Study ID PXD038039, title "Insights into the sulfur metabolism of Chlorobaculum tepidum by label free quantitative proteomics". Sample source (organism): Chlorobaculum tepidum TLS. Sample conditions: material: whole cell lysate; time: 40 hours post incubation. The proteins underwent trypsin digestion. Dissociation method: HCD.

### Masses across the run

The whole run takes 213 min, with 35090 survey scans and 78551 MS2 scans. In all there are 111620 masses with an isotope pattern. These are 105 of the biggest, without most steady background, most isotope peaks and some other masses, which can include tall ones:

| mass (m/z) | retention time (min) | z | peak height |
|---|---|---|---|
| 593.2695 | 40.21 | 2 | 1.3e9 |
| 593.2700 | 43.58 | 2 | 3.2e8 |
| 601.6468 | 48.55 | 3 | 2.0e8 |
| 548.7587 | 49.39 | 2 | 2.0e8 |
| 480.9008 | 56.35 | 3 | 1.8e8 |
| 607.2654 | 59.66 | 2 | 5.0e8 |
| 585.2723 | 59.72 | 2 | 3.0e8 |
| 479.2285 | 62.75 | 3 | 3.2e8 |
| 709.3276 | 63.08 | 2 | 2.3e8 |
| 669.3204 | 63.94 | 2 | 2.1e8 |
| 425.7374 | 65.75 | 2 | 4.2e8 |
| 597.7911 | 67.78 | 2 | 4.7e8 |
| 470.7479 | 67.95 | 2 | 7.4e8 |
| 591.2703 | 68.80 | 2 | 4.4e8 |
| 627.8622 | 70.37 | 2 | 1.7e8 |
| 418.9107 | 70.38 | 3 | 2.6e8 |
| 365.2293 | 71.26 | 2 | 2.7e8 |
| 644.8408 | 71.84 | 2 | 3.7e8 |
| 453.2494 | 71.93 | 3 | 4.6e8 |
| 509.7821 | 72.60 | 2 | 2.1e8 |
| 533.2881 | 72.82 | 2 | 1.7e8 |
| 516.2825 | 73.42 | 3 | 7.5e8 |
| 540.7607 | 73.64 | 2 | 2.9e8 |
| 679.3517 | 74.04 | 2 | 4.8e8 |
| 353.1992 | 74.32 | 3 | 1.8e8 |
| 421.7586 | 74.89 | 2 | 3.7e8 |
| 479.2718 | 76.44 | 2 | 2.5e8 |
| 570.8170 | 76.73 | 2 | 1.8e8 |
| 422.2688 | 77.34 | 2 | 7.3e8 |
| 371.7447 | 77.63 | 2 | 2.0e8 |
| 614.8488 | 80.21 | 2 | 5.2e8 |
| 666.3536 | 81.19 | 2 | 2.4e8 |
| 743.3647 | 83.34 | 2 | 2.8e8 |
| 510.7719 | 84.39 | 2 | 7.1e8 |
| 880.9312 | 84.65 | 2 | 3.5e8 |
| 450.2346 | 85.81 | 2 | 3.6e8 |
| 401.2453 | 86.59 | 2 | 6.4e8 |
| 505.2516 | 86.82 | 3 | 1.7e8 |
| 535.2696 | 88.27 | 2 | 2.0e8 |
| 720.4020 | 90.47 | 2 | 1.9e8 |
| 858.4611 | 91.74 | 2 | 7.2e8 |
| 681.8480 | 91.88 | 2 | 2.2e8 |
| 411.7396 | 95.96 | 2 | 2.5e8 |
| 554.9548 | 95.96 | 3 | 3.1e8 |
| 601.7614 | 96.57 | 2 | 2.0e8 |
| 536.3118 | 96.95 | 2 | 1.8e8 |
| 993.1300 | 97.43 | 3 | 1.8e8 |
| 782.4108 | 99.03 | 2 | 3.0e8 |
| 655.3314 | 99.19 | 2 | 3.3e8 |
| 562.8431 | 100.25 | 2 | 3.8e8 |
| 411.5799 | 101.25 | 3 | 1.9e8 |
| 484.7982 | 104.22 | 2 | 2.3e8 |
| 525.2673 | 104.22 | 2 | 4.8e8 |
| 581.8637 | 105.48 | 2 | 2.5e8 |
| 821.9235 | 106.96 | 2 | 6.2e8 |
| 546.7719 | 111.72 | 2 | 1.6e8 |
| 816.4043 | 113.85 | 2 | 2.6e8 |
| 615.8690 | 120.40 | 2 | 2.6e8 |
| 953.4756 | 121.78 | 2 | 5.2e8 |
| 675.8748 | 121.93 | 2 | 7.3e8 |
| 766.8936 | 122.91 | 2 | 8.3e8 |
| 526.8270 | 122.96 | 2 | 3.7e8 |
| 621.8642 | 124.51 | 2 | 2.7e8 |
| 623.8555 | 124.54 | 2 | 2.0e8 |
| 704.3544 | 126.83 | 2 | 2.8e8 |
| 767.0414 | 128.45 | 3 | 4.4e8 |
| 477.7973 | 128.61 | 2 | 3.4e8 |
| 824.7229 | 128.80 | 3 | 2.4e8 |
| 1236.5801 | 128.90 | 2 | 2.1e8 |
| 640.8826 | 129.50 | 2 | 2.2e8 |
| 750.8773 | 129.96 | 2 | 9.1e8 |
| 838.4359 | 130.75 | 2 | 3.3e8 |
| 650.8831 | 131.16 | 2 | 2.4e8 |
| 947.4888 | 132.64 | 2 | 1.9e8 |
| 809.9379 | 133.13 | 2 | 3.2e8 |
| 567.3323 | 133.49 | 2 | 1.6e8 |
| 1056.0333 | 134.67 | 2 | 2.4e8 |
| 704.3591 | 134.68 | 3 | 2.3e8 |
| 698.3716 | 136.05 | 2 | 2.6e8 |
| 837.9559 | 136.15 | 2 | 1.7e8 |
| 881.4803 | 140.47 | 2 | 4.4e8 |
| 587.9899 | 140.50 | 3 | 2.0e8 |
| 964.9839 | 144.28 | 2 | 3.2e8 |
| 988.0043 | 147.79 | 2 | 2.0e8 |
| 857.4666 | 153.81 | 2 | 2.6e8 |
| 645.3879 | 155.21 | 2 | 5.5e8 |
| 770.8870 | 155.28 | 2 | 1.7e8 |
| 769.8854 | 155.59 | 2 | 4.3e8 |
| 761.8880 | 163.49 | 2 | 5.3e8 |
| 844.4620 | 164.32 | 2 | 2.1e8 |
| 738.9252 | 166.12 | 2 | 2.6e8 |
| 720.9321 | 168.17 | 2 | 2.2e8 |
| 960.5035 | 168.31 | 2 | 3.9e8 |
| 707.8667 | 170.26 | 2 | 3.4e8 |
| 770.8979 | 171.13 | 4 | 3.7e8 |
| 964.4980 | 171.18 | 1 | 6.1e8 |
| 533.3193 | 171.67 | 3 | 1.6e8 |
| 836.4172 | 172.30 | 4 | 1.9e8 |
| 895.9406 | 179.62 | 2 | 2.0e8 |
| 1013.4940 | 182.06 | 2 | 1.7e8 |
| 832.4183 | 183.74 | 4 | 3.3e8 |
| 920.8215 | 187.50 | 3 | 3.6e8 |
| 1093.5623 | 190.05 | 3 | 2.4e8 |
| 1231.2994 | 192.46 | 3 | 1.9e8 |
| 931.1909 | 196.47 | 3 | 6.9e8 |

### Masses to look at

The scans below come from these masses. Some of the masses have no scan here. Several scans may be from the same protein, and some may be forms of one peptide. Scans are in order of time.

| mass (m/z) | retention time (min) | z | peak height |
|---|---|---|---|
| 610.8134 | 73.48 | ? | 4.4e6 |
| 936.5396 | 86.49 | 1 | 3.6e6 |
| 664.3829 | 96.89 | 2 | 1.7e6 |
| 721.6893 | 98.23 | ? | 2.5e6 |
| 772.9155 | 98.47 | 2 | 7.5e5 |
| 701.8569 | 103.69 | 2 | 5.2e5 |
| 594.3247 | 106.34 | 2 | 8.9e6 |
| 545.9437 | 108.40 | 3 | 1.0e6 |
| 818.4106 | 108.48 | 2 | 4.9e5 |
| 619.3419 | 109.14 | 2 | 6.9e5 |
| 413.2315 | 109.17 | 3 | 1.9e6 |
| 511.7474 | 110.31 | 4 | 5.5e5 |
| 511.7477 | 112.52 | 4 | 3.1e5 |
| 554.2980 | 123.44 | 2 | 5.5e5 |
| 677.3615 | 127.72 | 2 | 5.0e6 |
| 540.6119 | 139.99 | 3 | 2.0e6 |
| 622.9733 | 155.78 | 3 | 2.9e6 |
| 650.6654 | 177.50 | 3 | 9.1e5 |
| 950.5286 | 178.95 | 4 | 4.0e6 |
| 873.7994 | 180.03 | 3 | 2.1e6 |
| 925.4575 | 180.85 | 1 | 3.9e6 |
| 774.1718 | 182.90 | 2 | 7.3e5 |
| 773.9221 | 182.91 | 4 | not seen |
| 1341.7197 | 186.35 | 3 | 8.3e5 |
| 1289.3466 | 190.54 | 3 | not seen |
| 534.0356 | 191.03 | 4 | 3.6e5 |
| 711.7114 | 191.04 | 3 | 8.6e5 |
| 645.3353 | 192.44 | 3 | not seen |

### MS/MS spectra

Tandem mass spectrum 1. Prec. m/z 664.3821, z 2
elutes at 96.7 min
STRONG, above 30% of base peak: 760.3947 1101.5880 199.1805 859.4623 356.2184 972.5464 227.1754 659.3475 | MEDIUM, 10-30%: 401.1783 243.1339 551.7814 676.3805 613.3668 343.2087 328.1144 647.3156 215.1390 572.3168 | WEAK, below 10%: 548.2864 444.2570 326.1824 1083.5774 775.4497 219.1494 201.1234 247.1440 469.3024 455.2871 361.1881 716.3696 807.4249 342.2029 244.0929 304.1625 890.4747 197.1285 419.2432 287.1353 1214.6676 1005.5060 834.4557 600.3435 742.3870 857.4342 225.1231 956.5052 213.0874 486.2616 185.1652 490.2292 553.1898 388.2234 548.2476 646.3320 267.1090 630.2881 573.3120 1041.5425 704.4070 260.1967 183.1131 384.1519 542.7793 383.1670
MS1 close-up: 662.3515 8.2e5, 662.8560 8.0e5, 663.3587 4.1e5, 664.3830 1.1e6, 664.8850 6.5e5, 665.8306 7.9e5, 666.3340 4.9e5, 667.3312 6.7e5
Fragment matches: y3 +PAR = 343.2087, y4 +T = 444.2570, y5 +Q = 572.3168, y6 +S = 659.3475, y7 +T = 760.3947, y8 +V = 859.4623, y9 +L = 972.5464, y10 +E = 1101.5880, y11 +I = 1214.6676, b2 +II = 227.1754, b3 +E = 356.2184, b4 +L = 469.3024, y3-NH3 = 326.1824, y7-H2O = 742.3870, y10-H2O = 1083.5774, a2 = 199.1805, internal-VT-H2O = 183.1131, internal-VT = 201.1234, internal-IE-CO = 215.1390, internal-IE-H2O = 225.1231, internal-IE = 243.1339, internal-ELV = 342.2029, internal-IELV = 455.2871
First choice: IIELVTSQTPAR
Probability: 99%
Source protein: Heptosyltransferase (CT2137, Q8KAL9)

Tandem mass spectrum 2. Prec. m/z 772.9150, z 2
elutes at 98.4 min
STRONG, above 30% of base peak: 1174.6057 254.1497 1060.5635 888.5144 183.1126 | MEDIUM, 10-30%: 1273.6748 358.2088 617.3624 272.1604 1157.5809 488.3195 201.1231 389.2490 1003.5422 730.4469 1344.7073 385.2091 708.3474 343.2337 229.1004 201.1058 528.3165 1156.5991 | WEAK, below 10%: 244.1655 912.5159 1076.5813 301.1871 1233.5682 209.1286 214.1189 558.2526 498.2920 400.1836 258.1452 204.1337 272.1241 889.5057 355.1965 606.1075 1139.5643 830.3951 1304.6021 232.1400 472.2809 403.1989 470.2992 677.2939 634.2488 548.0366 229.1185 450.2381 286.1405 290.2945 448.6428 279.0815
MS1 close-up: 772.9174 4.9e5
Fragment matches: y3 +ITR = 389.2490, y4 +V = 488.3195, y5 +E = 617.3624, y6 +I = 730.4469, y8 +GT = 888.5144, y9 +D = 1003.5422, y10 +G = 1060.5635, y11 +N = 1174.6057, y12 +V = 1273.6748, y13 +A = 1344.7073, b2 +VT = 201.1231, b3 +A = 272.1604, y11-NH3 = 1157.5809, b2-H2O = 183.1126, b3-H2O = 254.1497, b12-NH3 = 1139.5643, a3 = 244.1655, internal-VN = 214.1189, internal-EV = 229.1185
First choice: VTAVNGDGTIEVITR
Probability: 99%
Source protein: Uncharacterized protein (CT2069, Q8KAT6)

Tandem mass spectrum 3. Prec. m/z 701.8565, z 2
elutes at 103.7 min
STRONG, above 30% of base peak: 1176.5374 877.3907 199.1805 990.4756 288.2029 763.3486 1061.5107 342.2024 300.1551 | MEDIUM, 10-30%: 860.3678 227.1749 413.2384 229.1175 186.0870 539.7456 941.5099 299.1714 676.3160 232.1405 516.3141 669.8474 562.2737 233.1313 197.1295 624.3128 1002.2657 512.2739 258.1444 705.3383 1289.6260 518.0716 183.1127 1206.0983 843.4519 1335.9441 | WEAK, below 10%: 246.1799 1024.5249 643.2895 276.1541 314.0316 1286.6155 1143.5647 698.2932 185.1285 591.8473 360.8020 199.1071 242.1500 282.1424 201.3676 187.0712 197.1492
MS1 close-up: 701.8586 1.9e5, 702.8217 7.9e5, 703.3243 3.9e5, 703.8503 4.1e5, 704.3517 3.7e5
Fragment matches: y2 +GR = 232.1405, y4 +QW(+15.99) = 562.2737, y5 +N = 676.3160, y6 +S = 763.3486, y7 +N = 877.3907, y8 +L = 990.4756, y9 +A = 1061.5107, y10 +D = 1176.5374, y11 +L = 1289.6260, b2 +LL = 227.1749, b3 +D = 342.2024, b4 +A = 413.2384, y7-NH3 = 860.3678, a2 = 199.1805, internal-AL = 185.1285, internal-DA = 187.0712, internal-LD = 229.1175, internal-ALN = 299.1714, internal-LDA = 300.1551
First choice: LLDALNSNQW(+15.99)GR
Probability: 75%
Source protein: L,D-TPase catalytic domain-containing protein (CT1862, Q8KBC7), if the peptide is right

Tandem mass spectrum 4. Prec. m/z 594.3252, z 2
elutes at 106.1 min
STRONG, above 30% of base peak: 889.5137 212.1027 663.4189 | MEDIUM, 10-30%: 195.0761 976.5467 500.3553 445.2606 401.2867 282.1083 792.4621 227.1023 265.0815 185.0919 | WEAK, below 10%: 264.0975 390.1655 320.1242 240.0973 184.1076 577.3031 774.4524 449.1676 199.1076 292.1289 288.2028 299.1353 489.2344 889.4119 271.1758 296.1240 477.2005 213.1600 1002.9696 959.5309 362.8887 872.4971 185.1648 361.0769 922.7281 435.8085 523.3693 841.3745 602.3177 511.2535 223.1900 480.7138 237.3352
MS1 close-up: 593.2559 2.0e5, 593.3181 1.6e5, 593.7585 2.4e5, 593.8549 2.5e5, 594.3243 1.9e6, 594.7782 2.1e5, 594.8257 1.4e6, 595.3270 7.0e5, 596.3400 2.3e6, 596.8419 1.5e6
Fragment matches: y2 +LR = 288.2028, y3 +L = 401.2867, y4 +V = 500.3553, y5 +Y = 663.4189, y6 +E = 792.4621, y7 +P = 889.5137, y7++ = 445.2606, y8 +S = 976.5467, b2 +NP = 212.1027, b3 +S = 299.1353, y2-NH3 = 271.1758, y6-H2O = 774.4524, b2-NH3 = 195.0761, b3-NH3 = 282.1083, a2 = 184.1076, internal-PS = 185.0919, internal-VL-CO = 185.1648, internal-PE-CO = 199.1076, internal-VL = 213.1600, internal-PE = 227.1023, internal-PEY = 390.1655, internal-SPEY = 477.2005, internal-PEYV = 489.2344, internal-PEYVL = 602.3177
First choice: NPSPEYVLLR
Probability: 99%
Source protein: L,D-TPase catalytic domain-containing protein (CT1862, Q8KBC7)

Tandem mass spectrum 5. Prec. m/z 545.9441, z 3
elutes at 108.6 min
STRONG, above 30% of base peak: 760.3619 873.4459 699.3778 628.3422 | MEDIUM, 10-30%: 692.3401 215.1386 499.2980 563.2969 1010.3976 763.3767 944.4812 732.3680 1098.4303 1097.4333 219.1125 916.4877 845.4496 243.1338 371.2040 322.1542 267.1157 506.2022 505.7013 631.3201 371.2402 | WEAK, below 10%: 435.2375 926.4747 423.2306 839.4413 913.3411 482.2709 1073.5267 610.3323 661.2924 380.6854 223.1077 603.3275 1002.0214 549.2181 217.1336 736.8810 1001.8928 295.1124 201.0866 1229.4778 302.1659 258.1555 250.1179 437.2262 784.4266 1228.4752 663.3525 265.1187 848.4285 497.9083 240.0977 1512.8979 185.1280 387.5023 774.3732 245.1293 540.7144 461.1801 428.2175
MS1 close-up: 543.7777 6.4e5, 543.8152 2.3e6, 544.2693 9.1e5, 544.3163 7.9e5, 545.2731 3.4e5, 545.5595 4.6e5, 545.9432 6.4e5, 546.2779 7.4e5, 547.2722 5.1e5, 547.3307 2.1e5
Fragment matches: y2 +M(+15.99)R = 322.1542, y3 +L = 435.2375, y4 +Q = 563.2969, y5 +E = 692.3401, y6 +A = 763.3767, b3 +VDR = 371.2040, b5 +PY = 631.3201, b6 +E = 760.3619, b6++ = 380.6854, b7 +L = 873.4459, b7++ = 437.2262, b8 +A = 944.4812, b9 +E = 1073.5267, y2-CH4SO = 258.1555, y3-CH4SO = 371.2402, y4-CH4SO = 499.2980, y5-CH4SO = 628.3422, y6-CH4SO = 699.3778, b7-H2O++ = 428.2175, b8-H2O = 926.4747, a5 = 603.3275, a6 = 732.3680, a7 = 845.4496, a8 = 916.4877
First choice: VDRPYELAEQLM(+15.99)R
Probability: 99%
Source protein: L,D-TPase catalytic domain-containing protein (CT1862, Q8KBC7)

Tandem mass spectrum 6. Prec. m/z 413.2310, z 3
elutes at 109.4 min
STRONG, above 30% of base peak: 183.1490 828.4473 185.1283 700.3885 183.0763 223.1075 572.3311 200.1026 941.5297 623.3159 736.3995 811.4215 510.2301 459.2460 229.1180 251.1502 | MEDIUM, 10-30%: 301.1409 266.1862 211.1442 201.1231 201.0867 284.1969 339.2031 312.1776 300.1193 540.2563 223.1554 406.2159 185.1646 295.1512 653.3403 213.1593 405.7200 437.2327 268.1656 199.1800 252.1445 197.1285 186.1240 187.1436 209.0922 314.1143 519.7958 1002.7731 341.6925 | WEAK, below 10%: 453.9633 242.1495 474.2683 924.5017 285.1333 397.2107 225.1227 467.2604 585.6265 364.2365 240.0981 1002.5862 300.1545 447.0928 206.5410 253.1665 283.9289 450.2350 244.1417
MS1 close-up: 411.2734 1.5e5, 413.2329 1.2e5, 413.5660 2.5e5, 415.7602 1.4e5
Fragment matches: y2 +HR = 312.1776, y3 +F = 459.2460, y4 +L = 572.3311, y5 +Q = 700.3885, y6 +Q = 828.4473, y7 +L = 941.5297, y8++ +P = 519.7958, b2 +AQ = 200.1026, y2-NH3 = 295.1512, y6-NH3 = 811.4215, y6-NH3++ = 406.2159, y7-NH3 = 924.5017, b2-NH3 = 183.0763, internal-QPL = 339.2031, internal-QPLQ = 467.2604
First choice: AQPLQQLFHR
Probability: 99%
Source protein: Uncharacterized protein (CT2069, Q8KAT6)

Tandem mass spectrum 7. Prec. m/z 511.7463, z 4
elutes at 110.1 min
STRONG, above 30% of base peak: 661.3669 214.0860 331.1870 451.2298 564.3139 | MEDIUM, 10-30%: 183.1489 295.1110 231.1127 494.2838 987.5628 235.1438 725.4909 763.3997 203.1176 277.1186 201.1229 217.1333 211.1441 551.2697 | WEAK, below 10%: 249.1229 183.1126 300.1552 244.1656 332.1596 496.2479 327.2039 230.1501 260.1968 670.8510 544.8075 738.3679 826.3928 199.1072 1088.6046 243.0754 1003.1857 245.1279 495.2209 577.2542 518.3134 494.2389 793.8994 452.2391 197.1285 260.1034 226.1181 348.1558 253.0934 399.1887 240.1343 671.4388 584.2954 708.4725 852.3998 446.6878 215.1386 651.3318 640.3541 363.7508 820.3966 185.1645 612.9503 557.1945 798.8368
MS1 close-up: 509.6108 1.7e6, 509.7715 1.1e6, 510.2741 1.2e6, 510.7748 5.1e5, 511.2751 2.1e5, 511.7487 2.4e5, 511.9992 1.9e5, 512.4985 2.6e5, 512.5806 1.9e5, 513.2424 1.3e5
Fragment matches: y3 +FER = 451.2298, y3++ = 226.1181, y4 +L = 564.3139, y5 +P = 661.3669, y5++ = 331.1870, y8 +PTK = 987.5628, y8++ = 494.2838, y9 +T = 1088.6046, y9++ = 544.8075, y11++ +HD = 670.8510, b2 +FM(+15.99) = 295.1110, b2-CH4SO = 231.1127, internal-TPT = 300.1552, internal-PTK = 327.2039
First choice: FM(+15.99)VYM(+15.99)HDTPTKPLFER
Probability: 90%
Source protein: L,D-TPase catalytic domain-containing protein (CT1862, Q8KBC7)

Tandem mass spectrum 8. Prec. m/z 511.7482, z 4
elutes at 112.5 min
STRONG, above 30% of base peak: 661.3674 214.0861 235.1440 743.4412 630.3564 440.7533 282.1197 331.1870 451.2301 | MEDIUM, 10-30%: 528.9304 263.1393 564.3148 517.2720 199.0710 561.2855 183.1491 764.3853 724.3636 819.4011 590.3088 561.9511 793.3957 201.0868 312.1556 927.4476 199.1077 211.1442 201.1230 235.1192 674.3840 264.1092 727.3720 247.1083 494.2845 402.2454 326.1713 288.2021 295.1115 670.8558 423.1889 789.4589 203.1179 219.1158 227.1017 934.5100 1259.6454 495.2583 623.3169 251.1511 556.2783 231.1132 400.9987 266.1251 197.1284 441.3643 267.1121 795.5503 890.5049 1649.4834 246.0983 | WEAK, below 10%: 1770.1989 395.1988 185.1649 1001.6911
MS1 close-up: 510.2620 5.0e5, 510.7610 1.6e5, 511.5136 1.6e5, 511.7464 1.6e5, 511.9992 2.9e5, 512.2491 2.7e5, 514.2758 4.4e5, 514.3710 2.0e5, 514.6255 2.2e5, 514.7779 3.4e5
Same precursor as scan 7, but 2 min later. Shared peaks include scan 7's b2, y3, y4, y5, y5++, y8++ and y11++.
Fragment matches: y3 +FER = 451.2301, y4 +L = 564.3148, y5 +P = 661.3674, y5++ = 331.1870, y6 +K = 789.4589, y7 +T = 890.5049, y8++ +P = 494.2845, y11++ +HDT = 670.8558, b2 +FM(+15.99) = 295.1115, b2-CH4SO = 231.1132
First choice: FM(+15.99)VYM(+15.99)HDTPTKPLFER
Probability: 99%
Source protein: L,D-TPase catalytic domain-containing protein (CT1862, Q8KBC7)

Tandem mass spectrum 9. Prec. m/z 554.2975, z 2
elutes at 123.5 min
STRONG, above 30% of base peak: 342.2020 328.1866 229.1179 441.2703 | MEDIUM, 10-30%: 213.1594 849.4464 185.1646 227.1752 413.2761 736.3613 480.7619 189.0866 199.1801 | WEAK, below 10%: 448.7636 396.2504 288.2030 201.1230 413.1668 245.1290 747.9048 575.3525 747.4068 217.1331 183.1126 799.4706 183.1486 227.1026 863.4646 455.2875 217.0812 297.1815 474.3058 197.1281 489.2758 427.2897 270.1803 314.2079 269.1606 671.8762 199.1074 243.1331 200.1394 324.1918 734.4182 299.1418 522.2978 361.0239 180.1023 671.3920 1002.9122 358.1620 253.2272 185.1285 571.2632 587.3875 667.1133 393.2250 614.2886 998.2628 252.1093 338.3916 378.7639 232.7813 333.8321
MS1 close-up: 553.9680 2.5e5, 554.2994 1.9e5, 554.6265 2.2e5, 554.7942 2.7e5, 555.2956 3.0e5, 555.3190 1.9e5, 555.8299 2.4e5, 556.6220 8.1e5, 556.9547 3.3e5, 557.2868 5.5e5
Fragment matches: y2 +LR = 288.2030, y4 +SV = 474.3058, y5 +I = 587.3875, y6 +M(+15.99) = 734.4182, y7 +E = 863.4646, y8++ +P = 480.7619, b2 +FP = 245.1290, y7-CH4SO = 799.4706, y8-CH4SO++ = 448.7636, a2 = 217.1331, parent-CH4SO++ = 522.2978
First choice: FPEM(+15.99)ISVLR
Probability: 90%
Source protein: L,D-TPase catalytic domain-containing protein (CT1862, Q8KBC7)

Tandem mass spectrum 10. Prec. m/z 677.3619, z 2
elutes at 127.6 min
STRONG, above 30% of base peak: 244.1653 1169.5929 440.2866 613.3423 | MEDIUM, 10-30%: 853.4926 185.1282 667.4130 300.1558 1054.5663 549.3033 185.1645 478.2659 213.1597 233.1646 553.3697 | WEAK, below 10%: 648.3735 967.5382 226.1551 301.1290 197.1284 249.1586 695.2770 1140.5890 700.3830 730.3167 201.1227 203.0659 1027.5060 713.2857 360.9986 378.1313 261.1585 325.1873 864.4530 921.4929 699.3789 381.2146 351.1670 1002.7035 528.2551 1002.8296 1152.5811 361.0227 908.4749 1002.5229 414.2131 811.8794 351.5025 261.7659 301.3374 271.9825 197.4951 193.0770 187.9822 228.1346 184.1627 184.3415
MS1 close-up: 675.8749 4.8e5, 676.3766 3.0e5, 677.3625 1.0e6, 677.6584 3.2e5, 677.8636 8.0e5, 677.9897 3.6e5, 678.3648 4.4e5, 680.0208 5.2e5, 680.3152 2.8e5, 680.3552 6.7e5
Fragment matches: y2 +PK = 244.1653, y4 +PV = 440.2866, y5 +L = 553.3697, y6 +N = 667.4130, y7 +W = 853.4926, y8 +N = 967.5382, y9 +S = 1054.5663, y10 +D = 1169.5929, b2 +AL = 185.1282, b3 +D = 300.1558, y2-H2O = 226.1551, internal-PV = 197.1284, internal-DS = 203.0659, internal-NL = 228.1346, internal-NW = 301.1290, internal-NLP = 325.1873, internal-WNL = 414.2131, internal-NWNL = 528.2551
First choice: ALDSNWNLPVPK
Probability: 99%
Source protein: L,D-TPase catalytic domain-containing protein (CT1862, Q8KBC7)

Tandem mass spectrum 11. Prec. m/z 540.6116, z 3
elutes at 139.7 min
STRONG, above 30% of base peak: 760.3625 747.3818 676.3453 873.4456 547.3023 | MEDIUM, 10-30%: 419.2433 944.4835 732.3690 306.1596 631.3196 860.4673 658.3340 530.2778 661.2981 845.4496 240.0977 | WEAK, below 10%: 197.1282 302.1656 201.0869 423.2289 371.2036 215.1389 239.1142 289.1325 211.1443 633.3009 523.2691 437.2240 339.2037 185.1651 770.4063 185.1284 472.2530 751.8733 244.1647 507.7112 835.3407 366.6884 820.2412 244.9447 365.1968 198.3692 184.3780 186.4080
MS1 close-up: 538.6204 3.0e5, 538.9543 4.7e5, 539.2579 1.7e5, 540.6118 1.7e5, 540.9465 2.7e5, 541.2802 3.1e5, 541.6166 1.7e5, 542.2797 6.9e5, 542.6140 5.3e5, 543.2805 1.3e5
Against scan 5, this peptide measures about 16.00 Da lighter. Shared peaks include that scan's b3, b5, b6, b7, b7++ and b8. Moved by the same mass: that scan's y2 to 306.1596, y3 to 419.2433, y4 to 547.3023, y5 to 676.3453, y6 to 747.3818.
Fragment matches: y2 +MR = 306.1596, y3 +L = 419.2433, y4 +Q = 547.3023, y5 +E = 676.3453, y6 +A = 747.3818, y7 +L = 860.4673, b3 +VDR = 371.2036, b5 +PY = 631.3196, b6 +E = 760.3625, b7 +L = 873.4456, b7++ = 437.2240, b8 +A = 944.4835, y2-NH3 = 289.1325, y4-NH3 = 530.2778, y5-H2O = 658.3340, y12-H2O++ = 751.8733, a6 = 732.3690, a7 = 845.4496, internal-LA = 185.1284, internal-AE = 201.0869
First choice: VDRPYELAEQLMR
Probability: 99%
Source protein: L,D-TPase catalytic domain-containing protein (CT1862, Q8KBC7)

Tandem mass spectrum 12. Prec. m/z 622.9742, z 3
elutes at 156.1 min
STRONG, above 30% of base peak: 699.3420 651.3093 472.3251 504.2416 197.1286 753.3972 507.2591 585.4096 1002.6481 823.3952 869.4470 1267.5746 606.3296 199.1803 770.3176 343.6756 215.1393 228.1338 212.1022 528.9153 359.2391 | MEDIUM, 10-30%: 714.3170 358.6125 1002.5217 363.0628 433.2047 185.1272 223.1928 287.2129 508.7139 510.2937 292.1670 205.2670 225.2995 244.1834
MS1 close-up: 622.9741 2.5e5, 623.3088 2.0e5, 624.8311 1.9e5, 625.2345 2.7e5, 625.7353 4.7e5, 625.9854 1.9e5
Fragment matches: y4 = 433.2047, y5 +A = 504.2416, y6 +F = 651.3093, y8 +TA = 823.3952, b2 +VP = 197.1286, b5 +VYF = 606.3296, b6 +F = 753.3972, internal-PVYF = 507.2591
First choice: VPVYFFYQTAFADGNK
Probability: 90%
Source protein: L,D-TPase catalytic domain-containing protein (CT1862, Q8KBC7)

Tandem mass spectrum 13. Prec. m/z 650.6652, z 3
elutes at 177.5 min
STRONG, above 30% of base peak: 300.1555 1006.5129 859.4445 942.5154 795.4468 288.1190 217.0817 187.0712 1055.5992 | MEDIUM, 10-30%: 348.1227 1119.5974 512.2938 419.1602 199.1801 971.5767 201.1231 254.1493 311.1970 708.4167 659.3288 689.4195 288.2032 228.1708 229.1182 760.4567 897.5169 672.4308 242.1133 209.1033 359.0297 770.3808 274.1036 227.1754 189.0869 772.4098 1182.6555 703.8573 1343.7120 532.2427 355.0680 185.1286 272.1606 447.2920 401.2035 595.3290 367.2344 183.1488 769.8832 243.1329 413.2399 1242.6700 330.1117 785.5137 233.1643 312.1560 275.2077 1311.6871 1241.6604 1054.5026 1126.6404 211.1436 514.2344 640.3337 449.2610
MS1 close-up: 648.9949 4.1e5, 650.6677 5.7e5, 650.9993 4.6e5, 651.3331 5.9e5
Fragment matches: y2 +LR = 288.2032, y4 +SH = 512.2938, y5 +M(+15.99) = 659.3288, y6 +L = 772.4098, y7 +S = 859.4445, y8 +F = 1006.5129, y9 +L = 1119.5974, y12++ +TDA = 703.8573, b2 +AD = 187.0712, b3 +L = 300.1555, b4 +L = 413.2399, y5-CH4SO = 595.3290, y6-CH4SO = 708.4167, y7-CH4SO = 795.4468, y8-CH4SO = 942.5154, y9-CH4SO = 1055.5992, y10-CH4SO = 1126.6404, y11-CH4SO = 1241.6604, a3 = 272.1606, internal-TDA = 288.1190, internal-MTD-H2O = 330.1117, internal-MTD = 348.1227, internal-TDAL = 401.2035, internal-MTDA = 419.1602, y11-CH4SO isotope = 1242.6700
First choice: ADLLMTDALFSLM(+15.99)SHLR
Probability: 99%
Source protein: L,D-TPase catalytic domain-containing protein (CT1862, Q8KBC7)

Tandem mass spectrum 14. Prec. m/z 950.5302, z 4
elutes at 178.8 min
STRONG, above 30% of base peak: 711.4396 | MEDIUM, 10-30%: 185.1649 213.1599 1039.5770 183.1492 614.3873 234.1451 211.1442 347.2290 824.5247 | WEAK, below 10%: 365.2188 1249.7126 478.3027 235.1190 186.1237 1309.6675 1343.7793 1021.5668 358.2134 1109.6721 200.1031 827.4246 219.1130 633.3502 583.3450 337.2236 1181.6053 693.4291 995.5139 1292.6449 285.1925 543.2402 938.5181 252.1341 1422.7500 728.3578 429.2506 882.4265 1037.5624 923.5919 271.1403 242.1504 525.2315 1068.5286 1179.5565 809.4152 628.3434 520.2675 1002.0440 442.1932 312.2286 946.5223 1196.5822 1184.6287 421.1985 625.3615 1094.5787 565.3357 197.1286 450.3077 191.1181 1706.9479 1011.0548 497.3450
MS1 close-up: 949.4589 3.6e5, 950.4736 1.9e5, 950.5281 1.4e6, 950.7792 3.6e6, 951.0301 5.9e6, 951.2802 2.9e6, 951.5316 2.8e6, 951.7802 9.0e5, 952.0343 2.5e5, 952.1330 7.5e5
Fragment matches: y2 +SK = 234.1451, y3 +L = 347.2290, y6 +PGI = 614.3873, y7 +P = 711.4396, y8 +I = 824.5247, y9 +V = 923.5919, y10 +W = 1109.6721, y12 +PH = 1343.7793, y17++ = 946.5223, b2 +VI = 213.1599, b3 +V = 312.2286, b5 +GK = 497.3450, b10 = 1039.5770, b12 +PI = 1249.7126, b12++ = 625.3615, y7-H2O = 693.4291, y18-NH3++ = 1002.0440, b10-H2O = 1021.5668, a2 = 185.1649, internal-PI-CO = 183.1492, internal-GK = 186.1237, internal-FA-CO = 191.1181, internal-AQ = 200.1031, internal-PI = 211.1442, internal-FA = 219.1130, internal-PH = 235.1190, internal-QI = 242.1504, internal-PPG = 252.1341, internal-AAQ = 271.1403, internal-VGK = 285.1925, internal-PIF = 358.2134, internal-IPPG = 365.2188, internal-PHW = 421.1985, internal-PIFA = 429.2506, internal-PDTQ = 442.1932, internal-PPGIL = 478.3027, internal-PHWV = 520.2675, internal-PDTQT = 543.2402, internal-PPGILS = 565.3357, internal-PIFAAQ = 628.3434, internal-PHWVI = 633.3502
First choice: VIVGKPDTQTPIFAAQIQSVTFNPHWVIPPGILSK
Probability: 90%
Source protein: L,D-TPase catalytic domain-containing protein (CT1862, Q8KBC7)

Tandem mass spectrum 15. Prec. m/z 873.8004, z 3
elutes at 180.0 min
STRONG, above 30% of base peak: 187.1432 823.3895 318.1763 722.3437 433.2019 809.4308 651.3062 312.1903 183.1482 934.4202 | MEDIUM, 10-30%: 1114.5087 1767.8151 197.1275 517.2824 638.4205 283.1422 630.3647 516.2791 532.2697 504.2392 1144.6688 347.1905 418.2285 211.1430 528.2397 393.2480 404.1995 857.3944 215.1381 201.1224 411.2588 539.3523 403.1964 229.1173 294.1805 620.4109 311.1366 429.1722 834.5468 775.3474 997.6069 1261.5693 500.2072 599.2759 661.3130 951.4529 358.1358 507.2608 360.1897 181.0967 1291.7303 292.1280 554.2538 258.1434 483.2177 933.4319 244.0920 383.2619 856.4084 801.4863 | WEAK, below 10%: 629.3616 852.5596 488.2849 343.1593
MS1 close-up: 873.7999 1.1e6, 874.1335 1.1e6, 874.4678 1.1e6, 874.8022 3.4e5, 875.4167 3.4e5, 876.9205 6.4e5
Compared with scan 12, the neutral mass is about 752.48 Da heavier. Recurring here: that scan's y4, y5, y6 and y8.
Fragment matches: y3 +GNK = 318.1763, y4 +D = 433.2019, y5 +A = 504.2392, y6 +F = 651.3062, y7 +A = 722.3437, y8 +T = 823.3895, y9 +Q = 951.4529, y10 +Y = 1114.5087, y11 +F = 1261.5693, y15 = 1767.8151, b2 +TI = 215.1381, b3 +P = 312.1903, b8 = 852.5596, y8-H2O++ = 403.1964, y9-H2O = 933.4319, y9-NH3 = 934.4202, b2-H2O = 197.1275, b3-H2O = 294.1805, b8-H2O = 834.5468, a2 = 187.1432, internal-IP-CO = 183.1482, internal-TV = 201.1224, internal-IP = 211.1430, internal-ADG = 244.0920, internal-YF-CO = 283.1422, internal-YQ = 292.1280, internal-YF = 311.1366, internal-ADGN = 358.1358, internal-PVY = 360.1897, internal-PLTV = 411.2588, internal-PVYF = 507.2608, internal-PLTVK = 539.3523, internal-PLTVKV = 638.4205
First choice: TIPLTVKVPVYFFYQTAFADGNK
Probability: 99%
Source protein: L,D-TPase catalytic domain-containing protein (CT1862, Q8KBC7)

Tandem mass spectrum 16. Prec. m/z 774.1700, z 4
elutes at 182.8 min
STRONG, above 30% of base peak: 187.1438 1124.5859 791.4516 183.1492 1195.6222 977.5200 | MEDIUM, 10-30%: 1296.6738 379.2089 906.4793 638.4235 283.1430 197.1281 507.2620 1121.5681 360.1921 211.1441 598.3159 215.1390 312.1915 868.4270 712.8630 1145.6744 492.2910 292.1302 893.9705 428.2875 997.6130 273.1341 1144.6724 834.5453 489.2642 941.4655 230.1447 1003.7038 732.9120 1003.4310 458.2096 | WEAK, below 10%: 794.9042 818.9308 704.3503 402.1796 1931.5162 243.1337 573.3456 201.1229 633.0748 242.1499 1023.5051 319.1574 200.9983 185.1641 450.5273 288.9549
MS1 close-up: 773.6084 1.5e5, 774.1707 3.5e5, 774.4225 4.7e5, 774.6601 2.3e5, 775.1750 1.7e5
Fragment matches: y3 +GFR = 379.2089, y4 +I = 492.2910, y7 +GNK = 791.4516, y8 +D = 906.4793, y9 +A = 977.5200, y9++ = 489.2642, y10 +F = 1124.5859, y11 +A = 1195.6222, y11++ = 598.3159, y12 +T = 1296.6738, y13++ +Q = 712.8630, y16++ +FFY = 941.4655, b2 +TI = 215.1390, b3 +P = 312.1915, y13-NH3++ = 704.3503, b2-H2O = 197.1281, b8-H2O = 834.5453, a2 = 187.1438, internal-IP-CO = 183.1492, internal-TV = 201.1229, internal-IP = 211.1441, internal-YQ = 292.1302, internal-PVY = 360.1921, internal-TVKV = 428.2875, internal-YFF = 458.2096, internal-PVYF = 507.2620, internal-PLTVKV = 638.4235
First choice: TIPLTVKVPVYFFYQTAFADGNKIGFR isolated at M+1
Probability: 80%
Runners-up: TIPLTVKVPVYFFYQ(+0.98)TAFADGNKIGFR - 10%
Source protein: L,D-TPase catalytic domain-containing protein (CT1862, Q8KBC7)

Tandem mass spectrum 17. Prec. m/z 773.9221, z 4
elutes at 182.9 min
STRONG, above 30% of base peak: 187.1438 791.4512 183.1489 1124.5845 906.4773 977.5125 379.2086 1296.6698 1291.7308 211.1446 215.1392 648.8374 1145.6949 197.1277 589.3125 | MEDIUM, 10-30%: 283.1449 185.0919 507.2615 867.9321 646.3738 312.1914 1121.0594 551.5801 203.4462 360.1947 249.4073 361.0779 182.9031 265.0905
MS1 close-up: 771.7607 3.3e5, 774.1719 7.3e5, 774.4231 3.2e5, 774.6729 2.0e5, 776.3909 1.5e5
Compared with scan 15, the neutral mass is about 473.28 Da heavier. The peaks in common include that scan's b2 and b3. Shifted by that mass: scan 15's y3 to 791.4512 (y7 here), y4 to 906.4773 (y8 here), y5 to 977.5125 (y9 here), y6 to 1124.5845 (y10 here), y8 to 1296.6698 (y12 here).
Fragment matches: y3 +GFR = 379.2086, y7 = 791.4512, y8 +D = 906.4773, y9 +A = 977.5125, y10 +F = 1124.5845, y12 +TA = 1296.6698, y12++ = 648.8374, y15++ +FYQ = 867.9321, y19++ = 1121.0594, b2 +TI = 215.1392, b3 +P = 312.1914, y11-H2O++ = 589.3125, b2-H2O = 197.1277, a2 = 187.1438, internal-IP-CO = 183.1489, internal-IP = 211.1446, internal-PVYF = 507.2615
First choice: TIPLTVKVPVYFFYQTAFADGNKIGFR
Probability: 90%
Source protein: L,D-TPase catalytic domain-containing protein (CT1862, Q8KBC7)

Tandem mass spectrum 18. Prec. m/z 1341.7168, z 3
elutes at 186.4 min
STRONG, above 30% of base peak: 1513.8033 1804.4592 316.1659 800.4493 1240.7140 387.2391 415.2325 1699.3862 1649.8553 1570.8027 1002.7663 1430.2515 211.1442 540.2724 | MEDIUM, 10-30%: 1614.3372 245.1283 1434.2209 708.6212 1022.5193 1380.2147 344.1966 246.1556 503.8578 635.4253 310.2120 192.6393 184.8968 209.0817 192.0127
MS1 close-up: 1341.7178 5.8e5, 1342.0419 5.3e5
Fragment matches: y6 = 800.4493, y10 = 1240.7140, y26++ = 1380.2147, y29++ +PAV = 1513.8033, y31++ +SN = 1614.3372, y32++ +A = 1649.8553, y33++ +V = 1699.3862, y35++ +PL = 1804.4592, b3 +APF = 316.1659, b4 +V = 415.2325, a4 = 387.2391, internal-PL = 211.1442, internal-PF = 245.1283, internal-VPL = 310.2120, internal-PFV = 344.1966
First choice: APFVPLVASNPAVASVVTPESLAAGSAYDLVLDLQNNRR isolated at M+1
Probability: 90%
Source protein: Heptosyltransferase (CT2137, Q8KAL9)

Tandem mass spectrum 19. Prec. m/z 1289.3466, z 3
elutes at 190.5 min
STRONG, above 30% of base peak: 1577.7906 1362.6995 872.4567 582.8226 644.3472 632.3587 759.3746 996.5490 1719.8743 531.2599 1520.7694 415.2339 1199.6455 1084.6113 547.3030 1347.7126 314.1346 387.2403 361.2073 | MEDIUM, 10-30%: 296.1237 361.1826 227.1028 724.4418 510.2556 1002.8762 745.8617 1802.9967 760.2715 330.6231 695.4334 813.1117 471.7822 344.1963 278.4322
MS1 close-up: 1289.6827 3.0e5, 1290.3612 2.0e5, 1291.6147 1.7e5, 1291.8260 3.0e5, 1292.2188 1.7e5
Fragment matches: y4 = 531.2599, y5 +L = 644.3472, y6 +D = 759.3746, y7 +L = 872.4567, y9 +LV = 1084.6113, y10 +D = 1199.6455, y11 +Y = 1362.6995, y13 +SA = 1520.7694, y14 +G = 1577.7906, y16 +AA = 1719.8743, b4 = 415.2339, b7 +PLV = 724.4418, b10 +ASN = 996.5490, a4 = 387.2403, internal-PE = 227.1028, internal-PES-H2O = 296.1237, internal-PES = 314.1346, internal-PFV = 344.1963
First choice: APFVPLVASNPAVASVVTPESLAAGSAYDLVLDLQNNR
Probability: 90%
Source protein: Heptosyltransferase (CT2137, Q8KAL9)

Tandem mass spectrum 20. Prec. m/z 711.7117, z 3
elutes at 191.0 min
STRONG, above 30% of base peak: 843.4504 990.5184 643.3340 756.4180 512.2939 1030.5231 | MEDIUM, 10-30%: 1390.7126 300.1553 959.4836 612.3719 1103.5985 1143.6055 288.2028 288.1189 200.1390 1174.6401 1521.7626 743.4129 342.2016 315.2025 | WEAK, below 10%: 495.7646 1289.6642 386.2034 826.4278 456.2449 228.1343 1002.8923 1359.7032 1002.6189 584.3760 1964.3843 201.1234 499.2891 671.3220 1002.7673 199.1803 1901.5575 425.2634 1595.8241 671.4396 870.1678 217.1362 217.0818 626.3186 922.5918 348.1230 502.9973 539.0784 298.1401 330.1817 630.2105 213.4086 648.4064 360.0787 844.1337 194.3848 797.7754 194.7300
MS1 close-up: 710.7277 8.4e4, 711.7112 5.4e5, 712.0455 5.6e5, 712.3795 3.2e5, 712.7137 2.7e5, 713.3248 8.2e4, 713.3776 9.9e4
Fragment matches: y2 +LR = 288.2028, y3 +H = 425.2634, y4 +S = 512.2939, y5 +M = 643.3340, y6 +L = 756.4180, y7 +S = 843.4504, y8 +F = 990.5184, y8++ = 495.7646, y9 +L = 1103.5985, y10 +A = 1174.6401, y11 +D = 1289.6642, y12 +T = 1390.7126, y13 +M = 1521.7626, b2 +AK = 200.1390, b4 +AD = 386.2034, b5 +L = 499.2891, b6 +L = 612.3719, b7 +M = 743.4129, b9 +TD = 959.4836, b10 +A = 1030.5231, b11 +L = 1143.6055, y7-NH3 = 826.4278, b13-H2O = 1359.7032, a6 = 584.3760, internal-SL = 201.1234, internal-TD = 217.0818, internal-TDA = 288.1189, internal-ADL = 300.1553, internal-DLL = 342.2016, internal-MTD = 348.1230
First choice: AKADLLMTDALFSLMSHLR
Probability: 99%
Source protein: L,D-TPase catalytic domain-containing protein (CT1862, Q8KBC7)

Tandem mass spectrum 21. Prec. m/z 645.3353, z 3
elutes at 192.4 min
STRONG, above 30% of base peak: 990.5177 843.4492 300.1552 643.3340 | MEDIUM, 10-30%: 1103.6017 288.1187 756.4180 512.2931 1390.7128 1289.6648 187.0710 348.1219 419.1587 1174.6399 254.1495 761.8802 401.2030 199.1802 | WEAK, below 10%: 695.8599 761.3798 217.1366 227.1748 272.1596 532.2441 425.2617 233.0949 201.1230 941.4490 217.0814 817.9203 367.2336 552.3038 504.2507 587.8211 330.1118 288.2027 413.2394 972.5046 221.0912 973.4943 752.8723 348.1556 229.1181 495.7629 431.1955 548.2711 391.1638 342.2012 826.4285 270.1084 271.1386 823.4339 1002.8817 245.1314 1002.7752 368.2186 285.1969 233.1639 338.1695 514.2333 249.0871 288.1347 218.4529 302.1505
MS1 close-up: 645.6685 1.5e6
Relative to scan 13, this peptide measures about 15.99 Da lighter. Shared peaks include that scan's b2, b3, b4, y2 and y4. Shifted by that mass: scan 13's y5 to 643.3340, y6 to 756.4180, y7 to 843.4492, y8 to 990.5177, y9 to 1103.6017.
Fragment matches: y2 +LR = 288.2027, y3 +H = 425.2617, y4 +S = 512.2931, y5 +M = 643.3340, y6 +L = 756.4180, y7 +S = 843.4492, y8 +F = 990.5177, y8++ = 495.7629, y9 +L = 1103.6017, y9++ = 552.3038, y10 +A = 1174.6399, y10++ = 587.8211, y11 +D = 1289.6648, y12 +T = 1390.7128, y12++ = 695.8599, y13++ +M = 761.3798, y14++ +L = 817.9203, b2 +AD = 187.0710, b3 +L = 300.1552, b4 +L = 413.2394, y7-NH3 = 826.4285, y8-H2O = 972.5046, y8-NH3 = 973.4943, y13-NH3++ = 752.8723, a3 = 272.1596, internal-LL-CO = 199.1802, internal-SL = 201.1230, internal-TD = 217.0814, internal-LM-CO = 217.1366, internal-LL = 227.1748, internal-DL = 229.1181, internal-MT = 233.0949, internal-LM = 245.1314, internal-TDA-H2O = 270.1084, internal-TDA = 288.1187, internal-MTD-H2O = 330.1118, internal-DLL = 342.2012, internal-MTD = 348.1219, internal-TDAL = 401.2030, internal-MTDA = 419.1587, y13++ isotope = 761.8802
First choice: ADLLMTDALFSLMSHLR
Probability: 99%
Source protein: L,D-TPase catalytic domain-containing protein (CT1862, Q8KBC7)

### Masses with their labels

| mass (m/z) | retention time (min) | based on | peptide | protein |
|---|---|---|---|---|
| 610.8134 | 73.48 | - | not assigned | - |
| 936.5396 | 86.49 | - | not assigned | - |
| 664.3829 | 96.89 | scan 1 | IIELVTSQTPAR | Heptosyltransferase (Q8KAL9) |
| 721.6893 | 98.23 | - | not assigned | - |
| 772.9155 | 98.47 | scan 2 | VTAVNGDGTIEVITR | Uncharacterized protein (Q8KAT6) |
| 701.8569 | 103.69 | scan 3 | LLDALNSNQW(+15.99)GR (uncertain) | L,D-TPase catalytic domain-containing protein (Q8KBC7), if the peptide is right |
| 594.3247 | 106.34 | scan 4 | NPSPEYVLLR | L,D-TPase catalytic domain-containing protein (Q8KBC7) |
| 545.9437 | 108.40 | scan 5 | VDRPYELAEQLM(+15.99)R | L,D-TPase catalytic domain-containing protein (Q8KBC7) |
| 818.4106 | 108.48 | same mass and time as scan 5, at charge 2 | VDRPYELAEQLM(+15.99)R | L,D-TPase catalytic domain-containing protein (Q8KBC7) |
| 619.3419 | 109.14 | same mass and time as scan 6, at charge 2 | AQPLQQLFHR | Uncharacterized protein (Q8KAT6) |
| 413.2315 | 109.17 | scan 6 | AQPLQQLFHR | Uncharacterized protein (Q8KAT6) |
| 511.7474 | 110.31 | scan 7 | FM(+15.99)VYM(+15.99)HDTPTKPLFER | L,D-TPase catalytic domain-containing protein (Q8KBC7) |
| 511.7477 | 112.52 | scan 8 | FM(+15.99)VYM(+15.99)HDTPTKPLFER | L,D-TPase catalytic domain-containing protein (Q8KBC7) |
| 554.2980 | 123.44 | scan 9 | FPEM(+15.99)ISVLR | L,D-TPase catalytic domain-containing protein (Q8KBC7) |
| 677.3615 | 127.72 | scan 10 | ALDSNWNLPVPK | L,D-TPase catalytic domain-containing protein (Q8KBC7) |
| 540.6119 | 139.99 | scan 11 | VDRPYELAEQLMR | L,D-TPase catalytic domain-containing protein (Q8KBC7) |
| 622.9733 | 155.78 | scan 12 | VPVYFFYQTAFADGNK | L,D-TPase catalytic domain-containing protein (Q8KBC7) |
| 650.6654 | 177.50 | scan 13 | ADLLMTDALFSLM(+15.99)SHLR | L,D-TPase catalytic domain-containing protein (Q8KBC7) |
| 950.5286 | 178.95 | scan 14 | VIVGKPDTQTPIFAAQIQSVTFNPHWVIPPGILSK | L,D-TPase catalytic domain-containing protein (Q8KBC7) |
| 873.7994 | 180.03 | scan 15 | TIPLTVKVPVYFFYQTAFADGNK | L,D-TPase catalytic domain-containing protein (Q8KBC7) |
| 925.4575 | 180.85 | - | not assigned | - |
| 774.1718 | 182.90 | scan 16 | TIPLTVKVPVYFFYQTAFADGNKIGFR isolated at M+1 (uncertain) | L,D-TPase catalytic domain-containing protein (Q8KBC7) |
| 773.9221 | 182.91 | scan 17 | TIPLTVKVPVYFFYQTAFADGNKIGFR | L,D-TPase catalytic domain-containing protein (Q8KBC7) |
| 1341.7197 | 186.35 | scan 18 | APFVPLVASNPAVASVVTPESLAAGSAYDLVLDLQNNRR isolated at M+1 | Heptosyltransferase (Q8KAL9) |
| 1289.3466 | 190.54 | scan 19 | APFVPLVASNPAVASVVTPESLAAGSAYDLVLDLQNNR | Heptosyltransferase (Q8KAL9) |
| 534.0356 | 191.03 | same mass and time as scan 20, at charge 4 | AKADLLMTDALFSLMSHLR | L,D-TPase catalytic domain-containing protein (Q8KBC7) |
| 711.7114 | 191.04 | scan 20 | AKADLLMTDALFSLMSHLR | L,D-TPase catalytic domain-containing protein (Q8KBC7) |
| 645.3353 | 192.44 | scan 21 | ADLLMTDALFSLMSHLR | L,D-TPase catalytic domain-containing protein (Q8KBC7) |

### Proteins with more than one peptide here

- Scans 1, 18 and 19: 3 peptides of Heptosyltransferase (CT2137, Q8KAL9). These scans cover residues 52-90 and 193-204 of its 342 residues.
- Scans 2 and 6: 2 peptides of Uncharacterized protein (CT2069, Q8KAT6). These scans cover residues 61-75 and 92-101 of its 106 residues.
- Scans 4, 5, 7, 8, 9, 10, 11, 12, 13, 14, 15, 16, 17, 20 and 21: 11 peptides of L,D-TPase catalytic domain-containing protein (CT1862, Q8KBC7). These scans cover residues 128-146, 154-165, 183-201, 357-391, 457-472, 484-496 and 517-543 of its 571 residues. Scan 3 may belong here too.